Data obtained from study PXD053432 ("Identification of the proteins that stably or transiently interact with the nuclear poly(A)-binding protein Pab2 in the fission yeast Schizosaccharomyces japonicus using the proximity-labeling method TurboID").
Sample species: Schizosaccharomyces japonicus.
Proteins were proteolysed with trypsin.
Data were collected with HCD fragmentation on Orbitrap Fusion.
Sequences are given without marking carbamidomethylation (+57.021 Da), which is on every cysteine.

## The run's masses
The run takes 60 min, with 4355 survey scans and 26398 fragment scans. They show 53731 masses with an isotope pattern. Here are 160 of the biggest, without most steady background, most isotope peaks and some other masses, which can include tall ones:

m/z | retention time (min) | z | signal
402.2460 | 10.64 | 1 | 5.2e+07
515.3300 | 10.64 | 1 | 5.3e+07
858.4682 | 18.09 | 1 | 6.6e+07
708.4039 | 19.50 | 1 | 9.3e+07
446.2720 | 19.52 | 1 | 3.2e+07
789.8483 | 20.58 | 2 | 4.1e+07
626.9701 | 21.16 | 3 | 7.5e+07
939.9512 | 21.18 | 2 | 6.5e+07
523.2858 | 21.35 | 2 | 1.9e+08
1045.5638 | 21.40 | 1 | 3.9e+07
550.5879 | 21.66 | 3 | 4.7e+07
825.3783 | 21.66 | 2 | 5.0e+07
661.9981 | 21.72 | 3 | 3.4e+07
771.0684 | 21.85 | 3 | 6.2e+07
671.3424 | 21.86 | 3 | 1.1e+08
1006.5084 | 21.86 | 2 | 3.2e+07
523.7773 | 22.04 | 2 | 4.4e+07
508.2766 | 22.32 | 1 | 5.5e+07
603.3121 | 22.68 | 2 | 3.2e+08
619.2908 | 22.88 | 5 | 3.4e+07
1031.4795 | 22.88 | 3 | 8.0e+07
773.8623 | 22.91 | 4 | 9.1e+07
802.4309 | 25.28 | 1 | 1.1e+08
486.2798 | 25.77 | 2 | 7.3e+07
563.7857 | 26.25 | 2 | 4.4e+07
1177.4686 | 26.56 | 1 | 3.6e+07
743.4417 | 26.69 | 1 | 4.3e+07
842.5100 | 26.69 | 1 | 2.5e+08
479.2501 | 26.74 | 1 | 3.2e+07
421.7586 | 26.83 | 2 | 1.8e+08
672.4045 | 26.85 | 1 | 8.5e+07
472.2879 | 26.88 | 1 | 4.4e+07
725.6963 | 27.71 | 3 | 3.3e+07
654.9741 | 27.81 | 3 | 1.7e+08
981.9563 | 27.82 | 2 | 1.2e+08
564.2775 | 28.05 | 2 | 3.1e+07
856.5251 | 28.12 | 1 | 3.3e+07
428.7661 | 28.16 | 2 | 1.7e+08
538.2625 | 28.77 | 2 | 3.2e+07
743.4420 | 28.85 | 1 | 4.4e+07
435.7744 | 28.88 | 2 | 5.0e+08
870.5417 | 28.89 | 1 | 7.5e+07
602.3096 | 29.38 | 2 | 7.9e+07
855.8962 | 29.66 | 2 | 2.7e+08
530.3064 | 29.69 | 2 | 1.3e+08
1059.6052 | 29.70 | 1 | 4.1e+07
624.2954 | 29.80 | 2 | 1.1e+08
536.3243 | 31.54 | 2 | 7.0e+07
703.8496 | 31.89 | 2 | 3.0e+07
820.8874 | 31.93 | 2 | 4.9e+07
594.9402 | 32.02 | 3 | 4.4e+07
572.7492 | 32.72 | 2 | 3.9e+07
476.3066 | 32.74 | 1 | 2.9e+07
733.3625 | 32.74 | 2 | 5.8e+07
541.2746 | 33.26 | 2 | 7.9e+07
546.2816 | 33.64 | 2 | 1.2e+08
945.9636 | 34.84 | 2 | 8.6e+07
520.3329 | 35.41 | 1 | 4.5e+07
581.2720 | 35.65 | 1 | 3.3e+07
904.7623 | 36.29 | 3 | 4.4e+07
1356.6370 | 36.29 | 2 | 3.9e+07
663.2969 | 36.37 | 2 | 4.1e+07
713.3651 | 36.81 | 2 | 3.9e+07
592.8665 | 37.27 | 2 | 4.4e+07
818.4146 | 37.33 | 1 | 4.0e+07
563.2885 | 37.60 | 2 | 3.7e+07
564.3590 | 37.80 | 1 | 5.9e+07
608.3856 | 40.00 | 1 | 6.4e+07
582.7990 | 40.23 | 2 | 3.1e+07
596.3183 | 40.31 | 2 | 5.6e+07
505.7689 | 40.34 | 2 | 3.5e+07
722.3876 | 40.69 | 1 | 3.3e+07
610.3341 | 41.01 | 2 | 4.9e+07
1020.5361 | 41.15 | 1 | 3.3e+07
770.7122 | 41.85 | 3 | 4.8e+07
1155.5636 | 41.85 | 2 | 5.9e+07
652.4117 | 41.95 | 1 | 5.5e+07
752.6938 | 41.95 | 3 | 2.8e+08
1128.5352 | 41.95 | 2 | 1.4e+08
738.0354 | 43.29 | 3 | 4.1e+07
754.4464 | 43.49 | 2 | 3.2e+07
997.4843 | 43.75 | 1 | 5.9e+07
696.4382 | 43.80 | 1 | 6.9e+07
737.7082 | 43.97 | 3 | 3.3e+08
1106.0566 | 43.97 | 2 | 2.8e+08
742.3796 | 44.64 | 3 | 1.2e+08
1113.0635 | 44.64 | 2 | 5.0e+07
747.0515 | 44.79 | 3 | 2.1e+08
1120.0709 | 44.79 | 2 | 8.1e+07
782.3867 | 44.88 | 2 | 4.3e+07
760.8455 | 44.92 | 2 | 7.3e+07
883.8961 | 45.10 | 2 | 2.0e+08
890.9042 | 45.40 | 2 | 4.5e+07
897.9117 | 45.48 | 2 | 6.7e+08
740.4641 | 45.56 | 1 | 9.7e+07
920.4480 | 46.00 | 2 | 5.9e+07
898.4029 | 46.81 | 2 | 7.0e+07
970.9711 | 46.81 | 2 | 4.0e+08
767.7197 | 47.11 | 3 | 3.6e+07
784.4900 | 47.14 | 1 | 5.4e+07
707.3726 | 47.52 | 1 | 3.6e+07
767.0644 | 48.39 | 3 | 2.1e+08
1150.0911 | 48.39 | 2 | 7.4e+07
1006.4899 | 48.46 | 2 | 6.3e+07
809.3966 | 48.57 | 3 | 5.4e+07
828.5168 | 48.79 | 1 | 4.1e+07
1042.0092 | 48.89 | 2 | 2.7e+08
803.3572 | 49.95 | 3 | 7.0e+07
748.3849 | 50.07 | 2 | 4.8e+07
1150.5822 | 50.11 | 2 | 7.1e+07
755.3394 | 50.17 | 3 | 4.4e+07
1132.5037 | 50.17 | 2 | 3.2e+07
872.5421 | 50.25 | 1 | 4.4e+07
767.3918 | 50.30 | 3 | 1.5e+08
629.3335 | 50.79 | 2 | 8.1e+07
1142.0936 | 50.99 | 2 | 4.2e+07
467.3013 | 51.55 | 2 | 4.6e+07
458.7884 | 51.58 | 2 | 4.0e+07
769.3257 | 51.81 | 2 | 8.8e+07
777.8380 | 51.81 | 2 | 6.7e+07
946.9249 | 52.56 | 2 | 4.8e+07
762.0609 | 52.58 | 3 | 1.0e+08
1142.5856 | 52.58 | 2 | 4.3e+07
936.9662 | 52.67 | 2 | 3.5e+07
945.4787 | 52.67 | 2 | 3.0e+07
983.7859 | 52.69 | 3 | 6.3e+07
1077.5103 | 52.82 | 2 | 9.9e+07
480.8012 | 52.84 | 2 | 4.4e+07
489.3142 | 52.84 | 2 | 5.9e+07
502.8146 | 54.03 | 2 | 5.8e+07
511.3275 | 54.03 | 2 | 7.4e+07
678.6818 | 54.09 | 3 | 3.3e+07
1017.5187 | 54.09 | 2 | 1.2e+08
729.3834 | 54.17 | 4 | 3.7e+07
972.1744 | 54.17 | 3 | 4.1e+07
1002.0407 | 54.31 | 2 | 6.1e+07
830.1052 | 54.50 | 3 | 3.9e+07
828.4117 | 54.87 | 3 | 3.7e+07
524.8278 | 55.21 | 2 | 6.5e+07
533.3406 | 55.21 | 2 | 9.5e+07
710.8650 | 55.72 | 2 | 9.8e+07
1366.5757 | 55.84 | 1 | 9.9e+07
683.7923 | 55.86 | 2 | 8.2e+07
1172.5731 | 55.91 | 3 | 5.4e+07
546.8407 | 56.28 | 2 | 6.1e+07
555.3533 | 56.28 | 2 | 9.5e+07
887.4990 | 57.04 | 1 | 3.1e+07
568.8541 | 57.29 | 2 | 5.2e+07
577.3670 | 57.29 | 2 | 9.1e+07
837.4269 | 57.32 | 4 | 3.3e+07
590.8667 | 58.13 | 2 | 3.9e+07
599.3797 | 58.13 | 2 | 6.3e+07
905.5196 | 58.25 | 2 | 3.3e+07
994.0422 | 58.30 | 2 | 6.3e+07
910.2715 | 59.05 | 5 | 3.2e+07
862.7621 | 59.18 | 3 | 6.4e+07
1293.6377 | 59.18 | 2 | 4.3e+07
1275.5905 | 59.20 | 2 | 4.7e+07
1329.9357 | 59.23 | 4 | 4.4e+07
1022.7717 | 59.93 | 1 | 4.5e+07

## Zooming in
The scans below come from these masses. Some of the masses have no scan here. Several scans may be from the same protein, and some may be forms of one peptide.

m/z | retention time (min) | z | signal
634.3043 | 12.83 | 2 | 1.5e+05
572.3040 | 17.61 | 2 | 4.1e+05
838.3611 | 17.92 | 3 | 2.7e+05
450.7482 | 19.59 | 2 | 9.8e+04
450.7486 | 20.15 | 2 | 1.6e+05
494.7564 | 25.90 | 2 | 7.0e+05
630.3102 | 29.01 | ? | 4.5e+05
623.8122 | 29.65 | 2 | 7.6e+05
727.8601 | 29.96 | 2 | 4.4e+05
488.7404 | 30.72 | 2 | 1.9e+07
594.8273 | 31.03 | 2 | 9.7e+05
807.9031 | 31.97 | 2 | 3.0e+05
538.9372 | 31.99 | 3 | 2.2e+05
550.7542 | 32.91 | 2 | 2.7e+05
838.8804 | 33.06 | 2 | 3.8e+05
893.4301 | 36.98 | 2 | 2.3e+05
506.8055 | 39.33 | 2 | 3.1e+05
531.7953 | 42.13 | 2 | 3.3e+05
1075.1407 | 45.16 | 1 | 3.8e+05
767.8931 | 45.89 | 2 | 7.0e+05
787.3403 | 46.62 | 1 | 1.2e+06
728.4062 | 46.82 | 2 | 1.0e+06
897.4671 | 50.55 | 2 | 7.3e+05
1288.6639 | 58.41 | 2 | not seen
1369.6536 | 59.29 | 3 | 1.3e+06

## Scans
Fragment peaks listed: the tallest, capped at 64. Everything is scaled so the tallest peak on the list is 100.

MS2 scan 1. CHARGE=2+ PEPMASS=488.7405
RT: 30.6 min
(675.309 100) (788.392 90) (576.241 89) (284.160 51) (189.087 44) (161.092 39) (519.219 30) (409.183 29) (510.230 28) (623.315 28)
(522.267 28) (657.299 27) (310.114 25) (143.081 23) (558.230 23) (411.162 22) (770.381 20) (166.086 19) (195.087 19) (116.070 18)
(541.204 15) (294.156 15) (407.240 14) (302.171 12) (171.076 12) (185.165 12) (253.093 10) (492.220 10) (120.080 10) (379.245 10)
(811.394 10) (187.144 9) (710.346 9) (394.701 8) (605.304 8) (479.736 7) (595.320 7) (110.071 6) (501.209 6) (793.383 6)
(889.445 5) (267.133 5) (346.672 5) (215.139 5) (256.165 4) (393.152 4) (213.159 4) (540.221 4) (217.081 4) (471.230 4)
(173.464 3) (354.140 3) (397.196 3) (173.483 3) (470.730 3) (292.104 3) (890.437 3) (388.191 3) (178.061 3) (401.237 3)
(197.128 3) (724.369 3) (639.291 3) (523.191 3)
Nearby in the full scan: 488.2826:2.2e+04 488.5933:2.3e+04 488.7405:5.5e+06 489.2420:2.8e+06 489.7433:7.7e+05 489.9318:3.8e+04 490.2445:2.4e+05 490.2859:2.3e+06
Peaks accounted for: no assignments
Top hit: unknown

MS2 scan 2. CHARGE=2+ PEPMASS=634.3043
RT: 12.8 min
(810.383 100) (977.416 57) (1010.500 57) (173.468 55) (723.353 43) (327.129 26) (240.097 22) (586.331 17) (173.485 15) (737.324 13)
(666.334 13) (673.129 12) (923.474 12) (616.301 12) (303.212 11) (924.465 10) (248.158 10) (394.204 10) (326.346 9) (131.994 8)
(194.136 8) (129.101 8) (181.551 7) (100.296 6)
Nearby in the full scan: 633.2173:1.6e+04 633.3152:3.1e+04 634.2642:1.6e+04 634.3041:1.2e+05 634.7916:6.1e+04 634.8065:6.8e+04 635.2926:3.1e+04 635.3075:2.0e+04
Peaks accounted for: y1-H2O = 129.10 | b2-H2O = 240.10 | y2 = 248.16 | b3-H2O = 327.13 | y6 = 666.33 | y7 = 723.35 | y8 = 810.38 | y9 = 923.47 | y10 = 1010.50
Top hit: EQSLSGSTETTK - 99%

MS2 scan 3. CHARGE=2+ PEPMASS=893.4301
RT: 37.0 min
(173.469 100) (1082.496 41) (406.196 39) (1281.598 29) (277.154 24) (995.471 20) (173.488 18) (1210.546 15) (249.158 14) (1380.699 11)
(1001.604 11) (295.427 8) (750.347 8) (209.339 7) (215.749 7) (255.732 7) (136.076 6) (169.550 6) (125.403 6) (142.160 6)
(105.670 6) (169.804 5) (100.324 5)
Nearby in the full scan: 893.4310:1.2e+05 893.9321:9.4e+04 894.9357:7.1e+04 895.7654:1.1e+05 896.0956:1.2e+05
Peaks accounted for: immonium Y = 136.08 | a2 = 249.16 | b2 = 277.15 | b3 = 406.20 | y8 = 995.47 | y9 = 1082.50 | y10 = 1210.55 | y11 = 1281.60
Top hit: LYEVAQSDYENEVVK - 90%

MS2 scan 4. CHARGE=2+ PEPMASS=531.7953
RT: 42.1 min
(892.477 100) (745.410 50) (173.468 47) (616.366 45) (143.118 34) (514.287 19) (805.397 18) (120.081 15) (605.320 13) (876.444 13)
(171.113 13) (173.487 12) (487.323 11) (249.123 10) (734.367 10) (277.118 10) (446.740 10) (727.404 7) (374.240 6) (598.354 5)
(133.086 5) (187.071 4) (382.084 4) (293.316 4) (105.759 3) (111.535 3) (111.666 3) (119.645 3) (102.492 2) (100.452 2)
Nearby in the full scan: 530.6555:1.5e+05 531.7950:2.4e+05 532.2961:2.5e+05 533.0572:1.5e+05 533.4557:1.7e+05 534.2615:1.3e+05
Peaks accounted for: immonium F = 120.08 | a2 = 143.12 | b2 = 171.11 | int. FE-CO = 249.12 | int. FE = 277.12 | y3 = 374.24 | y7++ = 446.74 | y4 = 487.32 | y5-H2O = 598.35 | y5 = 616.37 | y6-H2O = 727.40 | y6 = 745.41 | y7 = 892.48
Top hit: AVFEELNLK - 99%

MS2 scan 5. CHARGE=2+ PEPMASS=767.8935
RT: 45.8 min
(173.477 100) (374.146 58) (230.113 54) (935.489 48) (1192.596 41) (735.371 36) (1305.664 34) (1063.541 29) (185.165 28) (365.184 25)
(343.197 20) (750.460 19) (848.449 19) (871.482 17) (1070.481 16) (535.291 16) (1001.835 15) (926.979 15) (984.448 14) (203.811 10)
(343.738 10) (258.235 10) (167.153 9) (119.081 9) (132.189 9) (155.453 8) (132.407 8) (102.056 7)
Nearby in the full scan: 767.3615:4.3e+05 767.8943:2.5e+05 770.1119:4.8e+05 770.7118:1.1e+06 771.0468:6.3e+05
Peaks accounted for: immonium E = 102.06 | b2 = 230.11 | b3 = 343.20 | y3 = 365.18 | y5 = 535.29 | y7 = 735.37 | y8 = 848.45 | y9-CH4SO = 871.48 | y9 = 935.49 | y10 = 1063.54 | y11 = 1192.60 | y12 = 1305.66
Top hit: TQLEQSIAEAVAM[+15.9949]K - 99%

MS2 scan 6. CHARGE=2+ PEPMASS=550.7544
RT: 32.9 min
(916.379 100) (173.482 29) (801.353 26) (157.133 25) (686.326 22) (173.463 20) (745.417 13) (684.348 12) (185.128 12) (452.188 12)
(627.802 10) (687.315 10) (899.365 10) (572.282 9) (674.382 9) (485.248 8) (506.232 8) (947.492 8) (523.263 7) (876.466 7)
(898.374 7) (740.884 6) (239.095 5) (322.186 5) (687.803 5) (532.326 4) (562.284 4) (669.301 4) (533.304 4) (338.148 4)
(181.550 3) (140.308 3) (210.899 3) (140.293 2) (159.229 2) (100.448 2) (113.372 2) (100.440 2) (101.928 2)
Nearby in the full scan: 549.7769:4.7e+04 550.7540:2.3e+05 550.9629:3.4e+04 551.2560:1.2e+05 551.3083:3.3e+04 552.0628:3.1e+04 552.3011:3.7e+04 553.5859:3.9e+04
Peaks accounted for: a2 = 157.13 | b2 = 185.13 | y2 = 322.19 | y3 = 485.25 | y8-H2O++ = 506.23 | y4 = 572.28 | y5-NH3 = 669.30 | y5 = 686.33 | y6 = 801.35 | y7-H2O = 898.37 | y7 = 916.38
Top hit: ALDDNSYFR - 99%

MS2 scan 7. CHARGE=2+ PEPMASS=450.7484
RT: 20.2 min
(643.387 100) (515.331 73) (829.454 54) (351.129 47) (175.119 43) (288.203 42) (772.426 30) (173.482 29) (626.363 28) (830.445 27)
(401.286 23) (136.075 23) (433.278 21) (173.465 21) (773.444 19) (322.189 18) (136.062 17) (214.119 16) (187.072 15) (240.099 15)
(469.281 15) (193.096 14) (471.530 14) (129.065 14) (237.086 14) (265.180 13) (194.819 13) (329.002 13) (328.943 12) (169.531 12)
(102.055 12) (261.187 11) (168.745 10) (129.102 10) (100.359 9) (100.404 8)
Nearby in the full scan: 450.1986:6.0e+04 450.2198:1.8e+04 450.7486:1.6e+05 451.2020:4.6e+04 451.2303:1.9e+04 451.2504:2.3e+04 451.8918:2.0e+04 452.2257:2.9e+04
Peaks accounted for: immonium E = 102.06 | b2 = 129.07 | y1 = 175.12 | int. GE = 187.07 | b3-H2O = 240.10 | y2 = 288.20 | y3 = 401.29 | y4 = 515.33 | y5-NH3 = 626.36 | y5 = 643.39 | y6 = 772.43 | y7 = 829.45
Top hit: AGEQNLIR - 99%

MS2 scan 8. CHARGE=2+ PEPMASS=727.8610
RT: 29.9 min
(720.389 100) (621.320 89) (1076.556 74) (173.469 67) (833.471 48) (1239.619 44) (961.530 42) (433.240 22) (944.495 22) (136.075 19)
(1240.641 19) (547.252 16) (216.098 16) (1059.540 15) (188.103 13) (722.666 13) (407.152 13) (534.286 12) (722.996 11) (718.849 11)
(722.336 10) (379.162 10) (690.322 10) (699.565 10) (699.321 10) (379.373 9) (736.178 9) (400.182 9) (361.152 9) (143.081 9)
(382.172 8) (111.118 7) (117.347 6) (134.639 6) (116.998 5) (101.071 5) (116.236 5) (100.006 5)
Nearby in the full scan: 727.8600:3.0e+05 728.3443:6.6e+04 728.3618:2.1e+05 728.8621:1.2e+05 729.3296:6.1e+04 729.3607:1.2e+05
Peaks accounted for: immonium Q = 101.07 | immonium Y = 136.08 | a2 = 188.10 | b2 = 216.10 | b3-H2O = 361.15 | b3 = 379.16 | y4 = 433.24 | y5 = 534.29 | y6 = 621.32 | p-H2O++ = 718.85 | y7 = 720.39 | y8 = 833.47 | y9-NH3 = 944.50 | y9 = 961.53 | y10-NH3 = 1059.54 | y10 = 1076.56 | y11 = 1239.62
Top hit: NTYDQLVSTSQAK - 99%

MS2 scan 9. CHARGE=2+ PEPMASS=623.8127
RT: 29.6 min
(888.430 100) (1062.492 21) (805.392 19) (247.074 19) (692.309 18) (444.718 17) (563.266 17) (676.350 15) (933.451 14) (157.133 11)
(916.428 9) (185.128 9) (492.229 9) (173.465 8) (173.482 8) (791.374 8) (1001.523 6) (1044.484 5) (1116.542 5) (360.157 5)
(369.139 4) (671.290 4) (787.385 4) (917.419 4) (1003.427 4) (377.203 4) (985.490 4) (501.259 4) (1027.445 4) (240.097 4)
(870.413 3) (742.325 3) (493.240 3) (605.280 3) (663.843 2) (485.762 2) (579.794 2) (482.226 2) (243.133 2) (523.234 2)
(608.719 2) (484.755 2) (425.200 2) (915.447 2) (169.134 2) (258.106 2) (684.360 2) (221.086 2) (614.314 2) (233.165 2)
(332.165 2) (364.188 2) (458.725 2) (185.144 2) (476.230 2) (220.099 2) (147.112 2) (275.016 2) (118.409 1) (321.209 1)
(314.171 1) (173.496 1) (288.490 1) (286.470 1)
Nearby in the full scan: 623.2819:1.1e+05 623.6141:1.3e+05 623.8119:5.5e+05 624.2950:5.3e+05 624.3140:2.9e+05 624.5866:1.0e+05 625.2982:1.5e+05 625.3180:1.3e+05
Peaks accounted for: y1 = 147.11 | a2 = 157.13 | b2 = 185.13 | b3 = 314.17 | y3 = 377.20 | b4-NH3 = 425.20 | y4 = 492.23 | y9-NH3++ = 523.23 | y5 = 563.27 | y6 = 676.35 | b6 = 684.36 | y7-H2O = 787.39 | y7 = 805.39 | b8 = 870.41 | y8-H2O = 915.45 | y8-NH3 = 916.43 | y8 = 933.45 | y9-H2O = 1044.48 | y9 = 1062.49
Top hit: ALEQELADTEK - 99%
Looks chimeric with: MDIPVSEEEAK (2+, m/z 624.30): b2 = 247.07 | b3 = 360.16 | y4 = 476.23 | y5 = 605.28 | y6 = 692.31 | y7 = 791.37 | y8 = 888.43 | y10 = 1116.54

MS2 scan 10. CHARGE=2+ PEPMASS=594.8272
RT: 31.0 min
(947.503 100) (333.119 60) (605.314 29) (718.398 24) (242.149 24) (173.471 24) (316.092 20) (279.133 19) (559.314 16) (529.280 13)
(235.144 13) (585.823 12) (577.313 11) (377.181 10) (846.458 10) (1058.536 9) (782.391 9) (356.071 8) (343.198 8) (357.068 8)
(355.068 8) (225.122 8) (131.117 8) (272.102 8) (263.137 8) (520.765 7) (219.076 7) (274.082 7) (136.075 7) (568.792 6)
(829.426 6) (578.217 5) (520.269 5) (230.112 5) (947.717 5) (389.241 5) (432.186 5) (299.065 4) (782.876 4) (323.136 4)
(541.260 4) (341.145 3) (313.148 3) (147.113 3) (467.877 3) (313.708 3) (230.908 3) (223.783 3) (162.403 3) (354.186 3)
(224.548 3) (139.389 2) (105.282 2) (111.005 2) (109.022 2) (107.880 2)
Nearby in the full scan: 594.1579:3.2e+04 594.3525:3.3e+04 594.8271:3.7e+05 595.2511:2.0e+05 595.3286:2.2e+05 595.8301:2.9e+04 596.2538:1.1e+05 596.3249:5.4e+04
Peaks accounted for: y1 = 147.11 | b2-NH3 = 225.12 | int. QT = 230.11 | b2 = 242.15 | b3 = 343.20 | y3 = 389.24 | y9-H2O++ = 529.28 | p-H2O++ = 585.82 | y5 = 605.31 | y6 = 718.40 | y7-NH3 = 829.43 | y7 = 846.46 | y8 = 947.50 | y9-NH3 = 1058.54
Top hit: LQTQISELEK - 99%

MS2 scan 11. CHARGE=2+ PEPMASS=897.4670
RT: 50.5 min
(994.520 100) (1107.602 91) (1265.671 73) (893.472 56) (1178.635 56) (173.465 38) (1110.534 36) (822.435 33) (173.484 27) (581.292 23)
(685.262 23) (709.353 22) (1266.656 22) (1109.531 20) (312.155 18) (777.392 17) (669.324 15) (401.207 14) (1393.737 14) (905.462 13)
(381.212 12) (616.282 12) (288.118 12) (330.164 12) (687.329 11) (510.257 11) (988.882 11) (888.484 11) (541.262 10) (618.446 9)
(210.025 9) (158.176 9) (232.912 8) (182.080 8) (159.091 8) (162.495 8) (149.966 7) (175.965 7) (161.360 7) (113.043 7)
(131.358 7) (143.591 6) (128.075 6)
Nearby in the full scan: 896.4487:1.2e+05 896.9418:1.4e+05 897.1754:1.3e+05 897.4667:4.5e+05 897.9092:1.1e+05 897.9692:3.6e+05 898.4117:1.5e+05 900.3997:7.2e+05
Peaks accounted for: int. SEA = 288.12 | b3-H2O = 312.16 | b3 = 330.16 | y3 = 381.21 | b4 = 401.21 | y4 = 510.26 | y5 = 581.29 | b7-H2O = 669.32 | b7 = 687.33 | y6 = 709.35 | y7 = 822.44 | y8 = 893.47 | y9 = 994.52 | y10 = 1107.60 | y11 = 1178.64 | y12 = 1265.67 | b13-H2O = 1266.66 | y13 = 1393.74
Top hit: LSEAQSALTALQAEYAK - 99%

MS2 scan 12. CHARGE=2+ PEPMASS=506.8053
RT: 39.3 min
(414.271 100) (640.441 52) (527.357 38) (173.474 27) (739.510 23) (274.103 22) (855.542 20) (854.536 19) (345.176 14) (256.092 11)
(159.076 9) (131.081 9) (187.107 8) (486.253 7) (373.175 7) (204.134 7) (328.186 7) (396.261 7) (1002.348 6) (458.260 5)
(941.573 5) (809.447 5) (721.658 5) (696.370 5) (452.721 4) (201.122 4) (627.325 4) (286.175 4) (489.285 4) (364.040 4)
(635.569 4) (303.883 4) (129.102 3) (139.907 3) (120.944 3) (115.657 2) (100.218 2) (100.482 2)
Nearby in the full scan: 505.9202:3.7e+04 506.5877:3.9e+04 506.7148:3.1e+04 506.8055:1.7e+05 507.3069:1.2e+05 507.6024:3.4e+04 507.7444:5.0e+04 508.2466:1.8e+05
Peaks accounted for: y1-H2O = 129.10 | a2 = 131.08 | b2 = 159.08 | y2-NH3 = 187.11 | y2 = 204.13 | b3-H2O = 256.09 | b3 = 274.10 | int. DVL = 328.19 | a4 = 345.18 | b4 = 373.18 | y4-H2O = 396.26 | y4 = 414.27 | a5 = 458.26 | b5 = 486.25 | y5 = 527.36 | y6 = 640.44 | y7 = 739.51 | y8 = 854.54 | y8 M+1 = 855.54 | y9 = 941.57
Top hit: ASDVLIPLGK - 99%

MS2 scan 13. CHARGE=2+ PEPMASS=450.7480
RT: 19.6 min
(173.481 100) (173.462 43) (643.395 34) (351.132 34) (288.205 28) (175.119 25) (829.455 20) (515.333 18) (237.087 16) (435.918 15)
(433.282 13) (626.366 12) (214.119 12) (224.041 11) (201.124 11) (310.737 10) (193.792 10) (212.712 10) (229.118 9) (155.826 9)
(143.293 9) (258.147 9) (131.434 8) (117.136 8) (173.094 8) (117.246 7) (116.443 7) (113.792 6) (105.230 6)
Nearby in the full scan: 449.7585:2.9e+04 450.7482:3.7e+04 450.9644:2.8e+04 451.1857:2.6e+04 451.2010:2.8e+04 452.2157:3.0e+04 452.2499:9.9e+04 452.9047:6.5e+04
The same precursor as scan 7. The peaks in common include scan 7's y1, y2, y4, y5 and y7.
Peaks accounted for: y1 = 175.12 | y2 = 288.21 | y4 = 515.33 | y5-NH3 = 626.37 | y5 = 643.40 | y7 = 829.46
Top hit: AGEQNLIR - 99%

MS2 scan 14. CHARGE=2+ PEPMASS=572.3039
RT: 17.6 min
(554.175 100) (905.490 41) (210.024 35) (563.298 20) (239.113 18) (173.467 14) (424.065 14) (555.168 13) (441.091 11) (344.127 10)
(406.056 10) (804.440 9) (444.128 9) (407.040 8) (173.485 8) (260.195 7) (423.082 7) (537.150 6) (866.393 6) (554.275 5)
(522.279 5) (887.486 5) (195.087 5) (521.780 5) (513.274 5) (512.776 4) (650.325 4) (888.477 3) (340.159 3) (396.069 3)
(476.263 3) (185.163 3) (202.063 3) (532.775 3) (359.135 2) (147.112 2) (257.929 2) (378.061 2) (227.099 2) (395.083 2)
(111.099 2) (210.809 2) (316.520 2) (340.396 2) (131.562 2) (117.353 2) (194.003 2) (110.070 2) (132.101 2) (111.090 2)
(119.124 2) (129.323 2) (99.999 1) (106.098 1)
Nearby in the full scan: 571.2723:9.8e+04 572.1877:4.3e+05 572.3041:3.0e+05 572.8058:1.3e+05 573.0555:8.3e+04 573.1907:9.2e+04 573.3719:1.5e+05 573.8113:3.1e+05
Peaks accounted for: immonium H = 110.07 | y1 = 147.11 | b2 = 239.11 | y2 = 260.20 | b3 = 340.16 | y4 = 476.26 | y9-H2O++ = 512.78 | y9-H2O++ M+1 = 513.27 | y9++ = 521.78 | y9++ M+1 = 522.28 | p-H2O++ = 563.30 | b6-H2O = 650.33 | y7 = 804.44 | b8-H2O = 866.39 | y8-H2O = 887.49 | y8 = 905.49
Top hit: THTNTISELK - 99%

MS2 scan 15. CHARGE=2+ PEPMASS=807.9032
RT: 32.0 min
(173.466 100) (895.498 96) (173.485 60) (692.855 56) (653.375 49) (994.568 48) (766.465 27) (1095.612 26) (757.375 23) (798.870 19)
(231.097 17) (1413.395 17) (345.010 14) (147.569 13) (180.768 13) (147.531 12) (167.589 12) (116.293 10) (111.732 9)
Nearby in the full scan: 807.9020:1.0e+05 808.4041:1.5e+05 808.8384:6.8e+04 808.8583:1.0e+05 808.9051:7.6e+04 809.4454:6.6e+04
Peaks accounted for: b2 = 231.10 | y5 = 653.38 | y12++ = 692.86 | y13++ = 757.38 | y6 = 766.47 | y7 = 895.50 | y8 = 994.57 | y9 = 1095.61
Top hit: TESDSTVELHEVIR - 99%

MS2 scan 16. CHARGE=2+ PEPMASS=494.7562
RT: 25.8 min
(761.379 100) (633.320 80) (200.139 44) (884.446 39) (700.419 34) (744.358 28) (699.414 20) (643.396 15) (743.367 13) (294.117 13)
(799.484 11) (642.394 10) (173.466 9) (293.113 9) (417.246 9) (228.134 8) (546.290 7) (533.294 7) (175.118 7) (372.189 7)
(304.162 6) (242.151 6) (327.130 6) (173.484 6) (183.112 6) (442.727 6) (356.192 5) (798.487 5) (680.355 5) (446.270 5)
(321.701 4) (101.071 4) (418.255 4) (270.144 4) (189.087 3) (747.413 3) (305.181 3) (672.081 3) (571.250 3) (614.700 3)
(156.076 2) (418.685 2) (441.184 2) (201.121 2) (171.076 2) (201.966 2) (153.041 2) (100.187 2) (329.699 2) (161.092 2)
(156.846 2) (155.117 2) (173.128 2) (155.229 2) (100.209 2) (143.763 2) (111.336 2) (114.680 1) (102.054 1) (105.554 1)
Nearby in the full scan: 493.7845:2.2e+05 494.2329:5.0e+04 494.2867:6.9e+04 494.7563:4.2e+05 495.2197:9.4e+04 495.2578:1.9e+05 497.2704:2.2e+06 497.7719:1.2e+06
Peaks accounted for: immonium Q = 101.07 | immonium E = 102.05 | y1 = 175.12 | a2 = 200.14 | b2 = 228.13 | int. LQ = 242.15 | y2 = 304.16 | b3 = 356.19 | y6-H2O++ = 372.19 | y3 = 417.25 | y4 = 546.29 | y5 = 633.32 | y6-H2O = 743.37 | y6-NH3 = 744.36 | y6 = 761.38
Top hit: NLQSEIER - 99%

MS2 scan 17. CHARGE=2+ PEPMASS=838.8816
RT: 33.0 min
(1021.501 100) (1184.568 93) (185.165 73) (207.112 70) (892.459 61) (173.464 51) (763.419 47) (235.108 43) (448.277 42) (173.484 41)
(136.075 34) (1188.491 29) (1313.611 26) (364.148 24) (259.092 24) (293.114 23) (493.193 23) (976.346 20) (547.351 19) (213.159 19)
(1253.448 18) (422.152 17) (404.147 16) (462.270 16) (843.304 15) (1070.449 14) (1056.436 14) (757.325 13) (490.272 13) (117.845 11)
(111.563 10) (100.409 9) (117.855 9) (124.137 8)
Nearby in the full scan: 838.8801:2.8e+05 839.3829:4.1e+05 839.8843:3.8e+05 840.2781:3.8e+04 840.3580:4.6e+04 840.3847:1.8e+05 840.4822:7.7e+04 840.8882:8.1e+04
Peaks accounted for: immonium Y = 136.08 | a2 = 207.11 | b2 = 235.11 | int. EE = 259.09 | int. YE = 293.11 | b3 = 364.15 | y4 = 448.28 | b4 = 493.19 | y5 = 547.35 | y7 = 763.42 | y8 = 892.46 | y9 = 1021.50 | y10 = 1184.57 | y11 = 1313.61
Top hit: AYEEYEESEVSTIK - 99%

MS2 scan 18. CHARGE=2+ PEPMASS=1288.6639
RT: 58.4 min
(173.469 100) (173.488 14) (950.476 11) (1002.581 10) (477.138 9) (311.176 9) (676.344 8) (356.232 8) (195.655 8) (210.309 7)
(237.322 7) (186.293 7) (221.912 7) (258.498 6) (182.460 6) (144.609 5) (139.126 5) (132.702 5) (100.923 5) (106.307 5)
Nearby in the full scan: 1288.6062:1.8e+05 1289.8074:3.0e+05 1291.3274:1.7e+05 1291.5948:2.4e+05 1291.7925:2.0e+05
Peaks accounted for: no assignments
Top hit: no reliable match

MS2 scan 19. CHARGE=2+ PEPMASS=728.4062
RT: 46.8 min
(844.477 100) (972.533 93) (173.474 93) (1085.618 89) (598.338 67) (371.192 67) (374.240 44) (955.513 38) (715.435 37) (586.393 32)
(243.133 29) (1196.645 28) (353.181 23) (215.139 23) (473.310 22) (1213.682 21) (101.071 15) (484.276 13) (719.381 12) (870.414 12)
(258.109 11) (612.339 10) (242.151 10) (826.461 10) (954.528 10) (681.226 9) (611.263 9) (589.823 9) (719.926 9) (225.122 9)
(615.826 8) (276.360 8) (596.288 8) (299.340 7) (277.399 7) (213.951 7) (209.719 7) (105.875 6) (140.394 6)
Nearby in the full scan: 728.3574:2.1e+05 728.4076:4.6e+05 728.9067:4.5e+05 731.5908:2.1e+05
Peaks accounted for: immonium Q = 101.07 | a2 = 215.14 | b2-H2O = 225.12 | int. QL = 242.15 | b2 = 243.13 | int. EQ = 258.11 | b3-H2O = 353.18 | b3 = 371.19 | y3 = 374.24 | y4 = 473.31 | b4 = 484.28 | y5 = 586.39 | y10-H2O++ = 598.34 | b5 = 612.34 | y6 = 715.44 | y7-H2O = 826.46 | y7 = 844.48 | b7 = 870.41 | y8-H2O = 954.53 | y8-NH3 = 955.51 | y8 = 972.53 | y9 = 1085.62 | y10-NH3 = 1196.65 | y10 = 1213.68
Top hit: LEQLQEELVNLK - 99%

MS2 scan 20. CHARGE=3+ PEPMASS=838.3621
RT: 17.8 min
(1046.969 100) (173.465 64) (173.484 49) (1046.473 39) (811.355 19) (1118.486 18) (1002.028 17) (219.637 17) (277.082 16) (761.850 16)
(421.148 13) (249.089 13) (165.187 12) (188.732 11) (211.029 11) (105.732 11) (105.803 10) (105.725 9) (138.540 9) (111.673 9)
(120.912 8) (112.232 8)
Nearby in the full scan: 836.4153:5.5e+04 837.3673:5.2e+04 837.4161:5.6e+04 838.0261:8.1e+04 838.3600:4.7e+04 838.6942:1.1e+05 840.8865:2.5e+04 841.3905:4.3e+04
Peaks accounted for: a2 = 249.09 | b2 = 277.08 | y13++ = 761.85 | b9-CH4SO = 811.36 | y19++ = 1046.47 | y19++ M+1 = 1046.97 | y21++ = 1118.49
Top hit: M[+15.9949]EGSPATQGDHSGHISEENEVER with an M+1 precursor - 60%; another sequence or form - 40%

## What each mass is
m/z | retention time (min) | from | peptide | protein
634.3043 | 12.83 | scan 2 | EQSLSGSTETTK | nup211
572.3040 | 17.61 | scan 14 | THTNTISELK | nup211
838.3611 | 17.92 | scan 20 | M[+15.9949]EGSPATQGDHSGHISEENEVER with an M+1 precursor (uncertain) | nup211, if the peptide is right
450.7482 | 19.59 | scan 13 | AGEQNLIR | nup211
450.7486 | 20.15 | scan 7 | AGEQNLIR | nup211
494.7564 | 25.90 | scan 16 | NLQSEIER | nup211
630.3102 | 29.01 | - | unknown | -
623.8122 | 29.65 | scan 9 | ALEQELADTEK | nup211
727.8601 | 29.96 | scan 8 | NTYDQLVSTSQAK | nup211
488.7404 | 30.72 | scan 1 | unknown | -
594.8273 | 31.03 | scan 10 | LQTQISELEK | nup211
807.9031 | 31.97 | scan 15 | TESDSTVELHEVIR | nup211
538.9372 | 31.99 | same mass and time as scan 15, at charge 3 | TESDSTVELHEVIR | nup211
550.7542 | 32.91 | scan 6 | ALDDNSYFR | fps1
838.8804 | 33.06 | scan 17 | AYEEYEESEVSTIK | fps1
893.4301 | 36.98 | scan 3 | LYEVAQSDYENEVVK | nup211
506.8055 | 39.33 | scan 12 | ASDVLIPLGK | fps1
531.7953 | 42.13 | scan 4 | AVFEELNLK | fps1
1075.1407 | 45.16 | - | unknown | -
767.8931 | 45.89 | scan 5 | TQLEQSIAEAVAM[+15.9949]K | nup211
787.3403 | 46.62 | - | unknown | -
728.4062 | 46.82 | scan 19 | LEQLQEELVNLK | nup211
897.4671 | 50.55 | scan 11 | LSEAQSALTALQAEYAK | nup211
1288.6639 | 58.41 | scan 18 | unknown | -
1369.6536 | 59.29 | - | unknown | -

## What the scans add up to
- Scans 2, 3, 5, 7, 8, 9, 10, 11, 13, 14, 15, 16 and 19: 12 peptides of Nuclear pore complex associated protein (nup211, B6K7D7). These scans cover residues 1073-1087, 1186-1199, 1242-1252, 1298-1309, 1378-1387, 1413-1425, 1469-1478, 1525-1541, 1551-1566, 1648-1661 and 1724-1735 of its 1827 residues. Scan 20 may belong here too.
- Scans 4, 6, 12 and 17: 4 peptides of Geranyltranstransferase Fps1 (fps1, B6K405). These scans cover residues 75-83, 227-236, 302-310 and 312-325 of its 354 residues.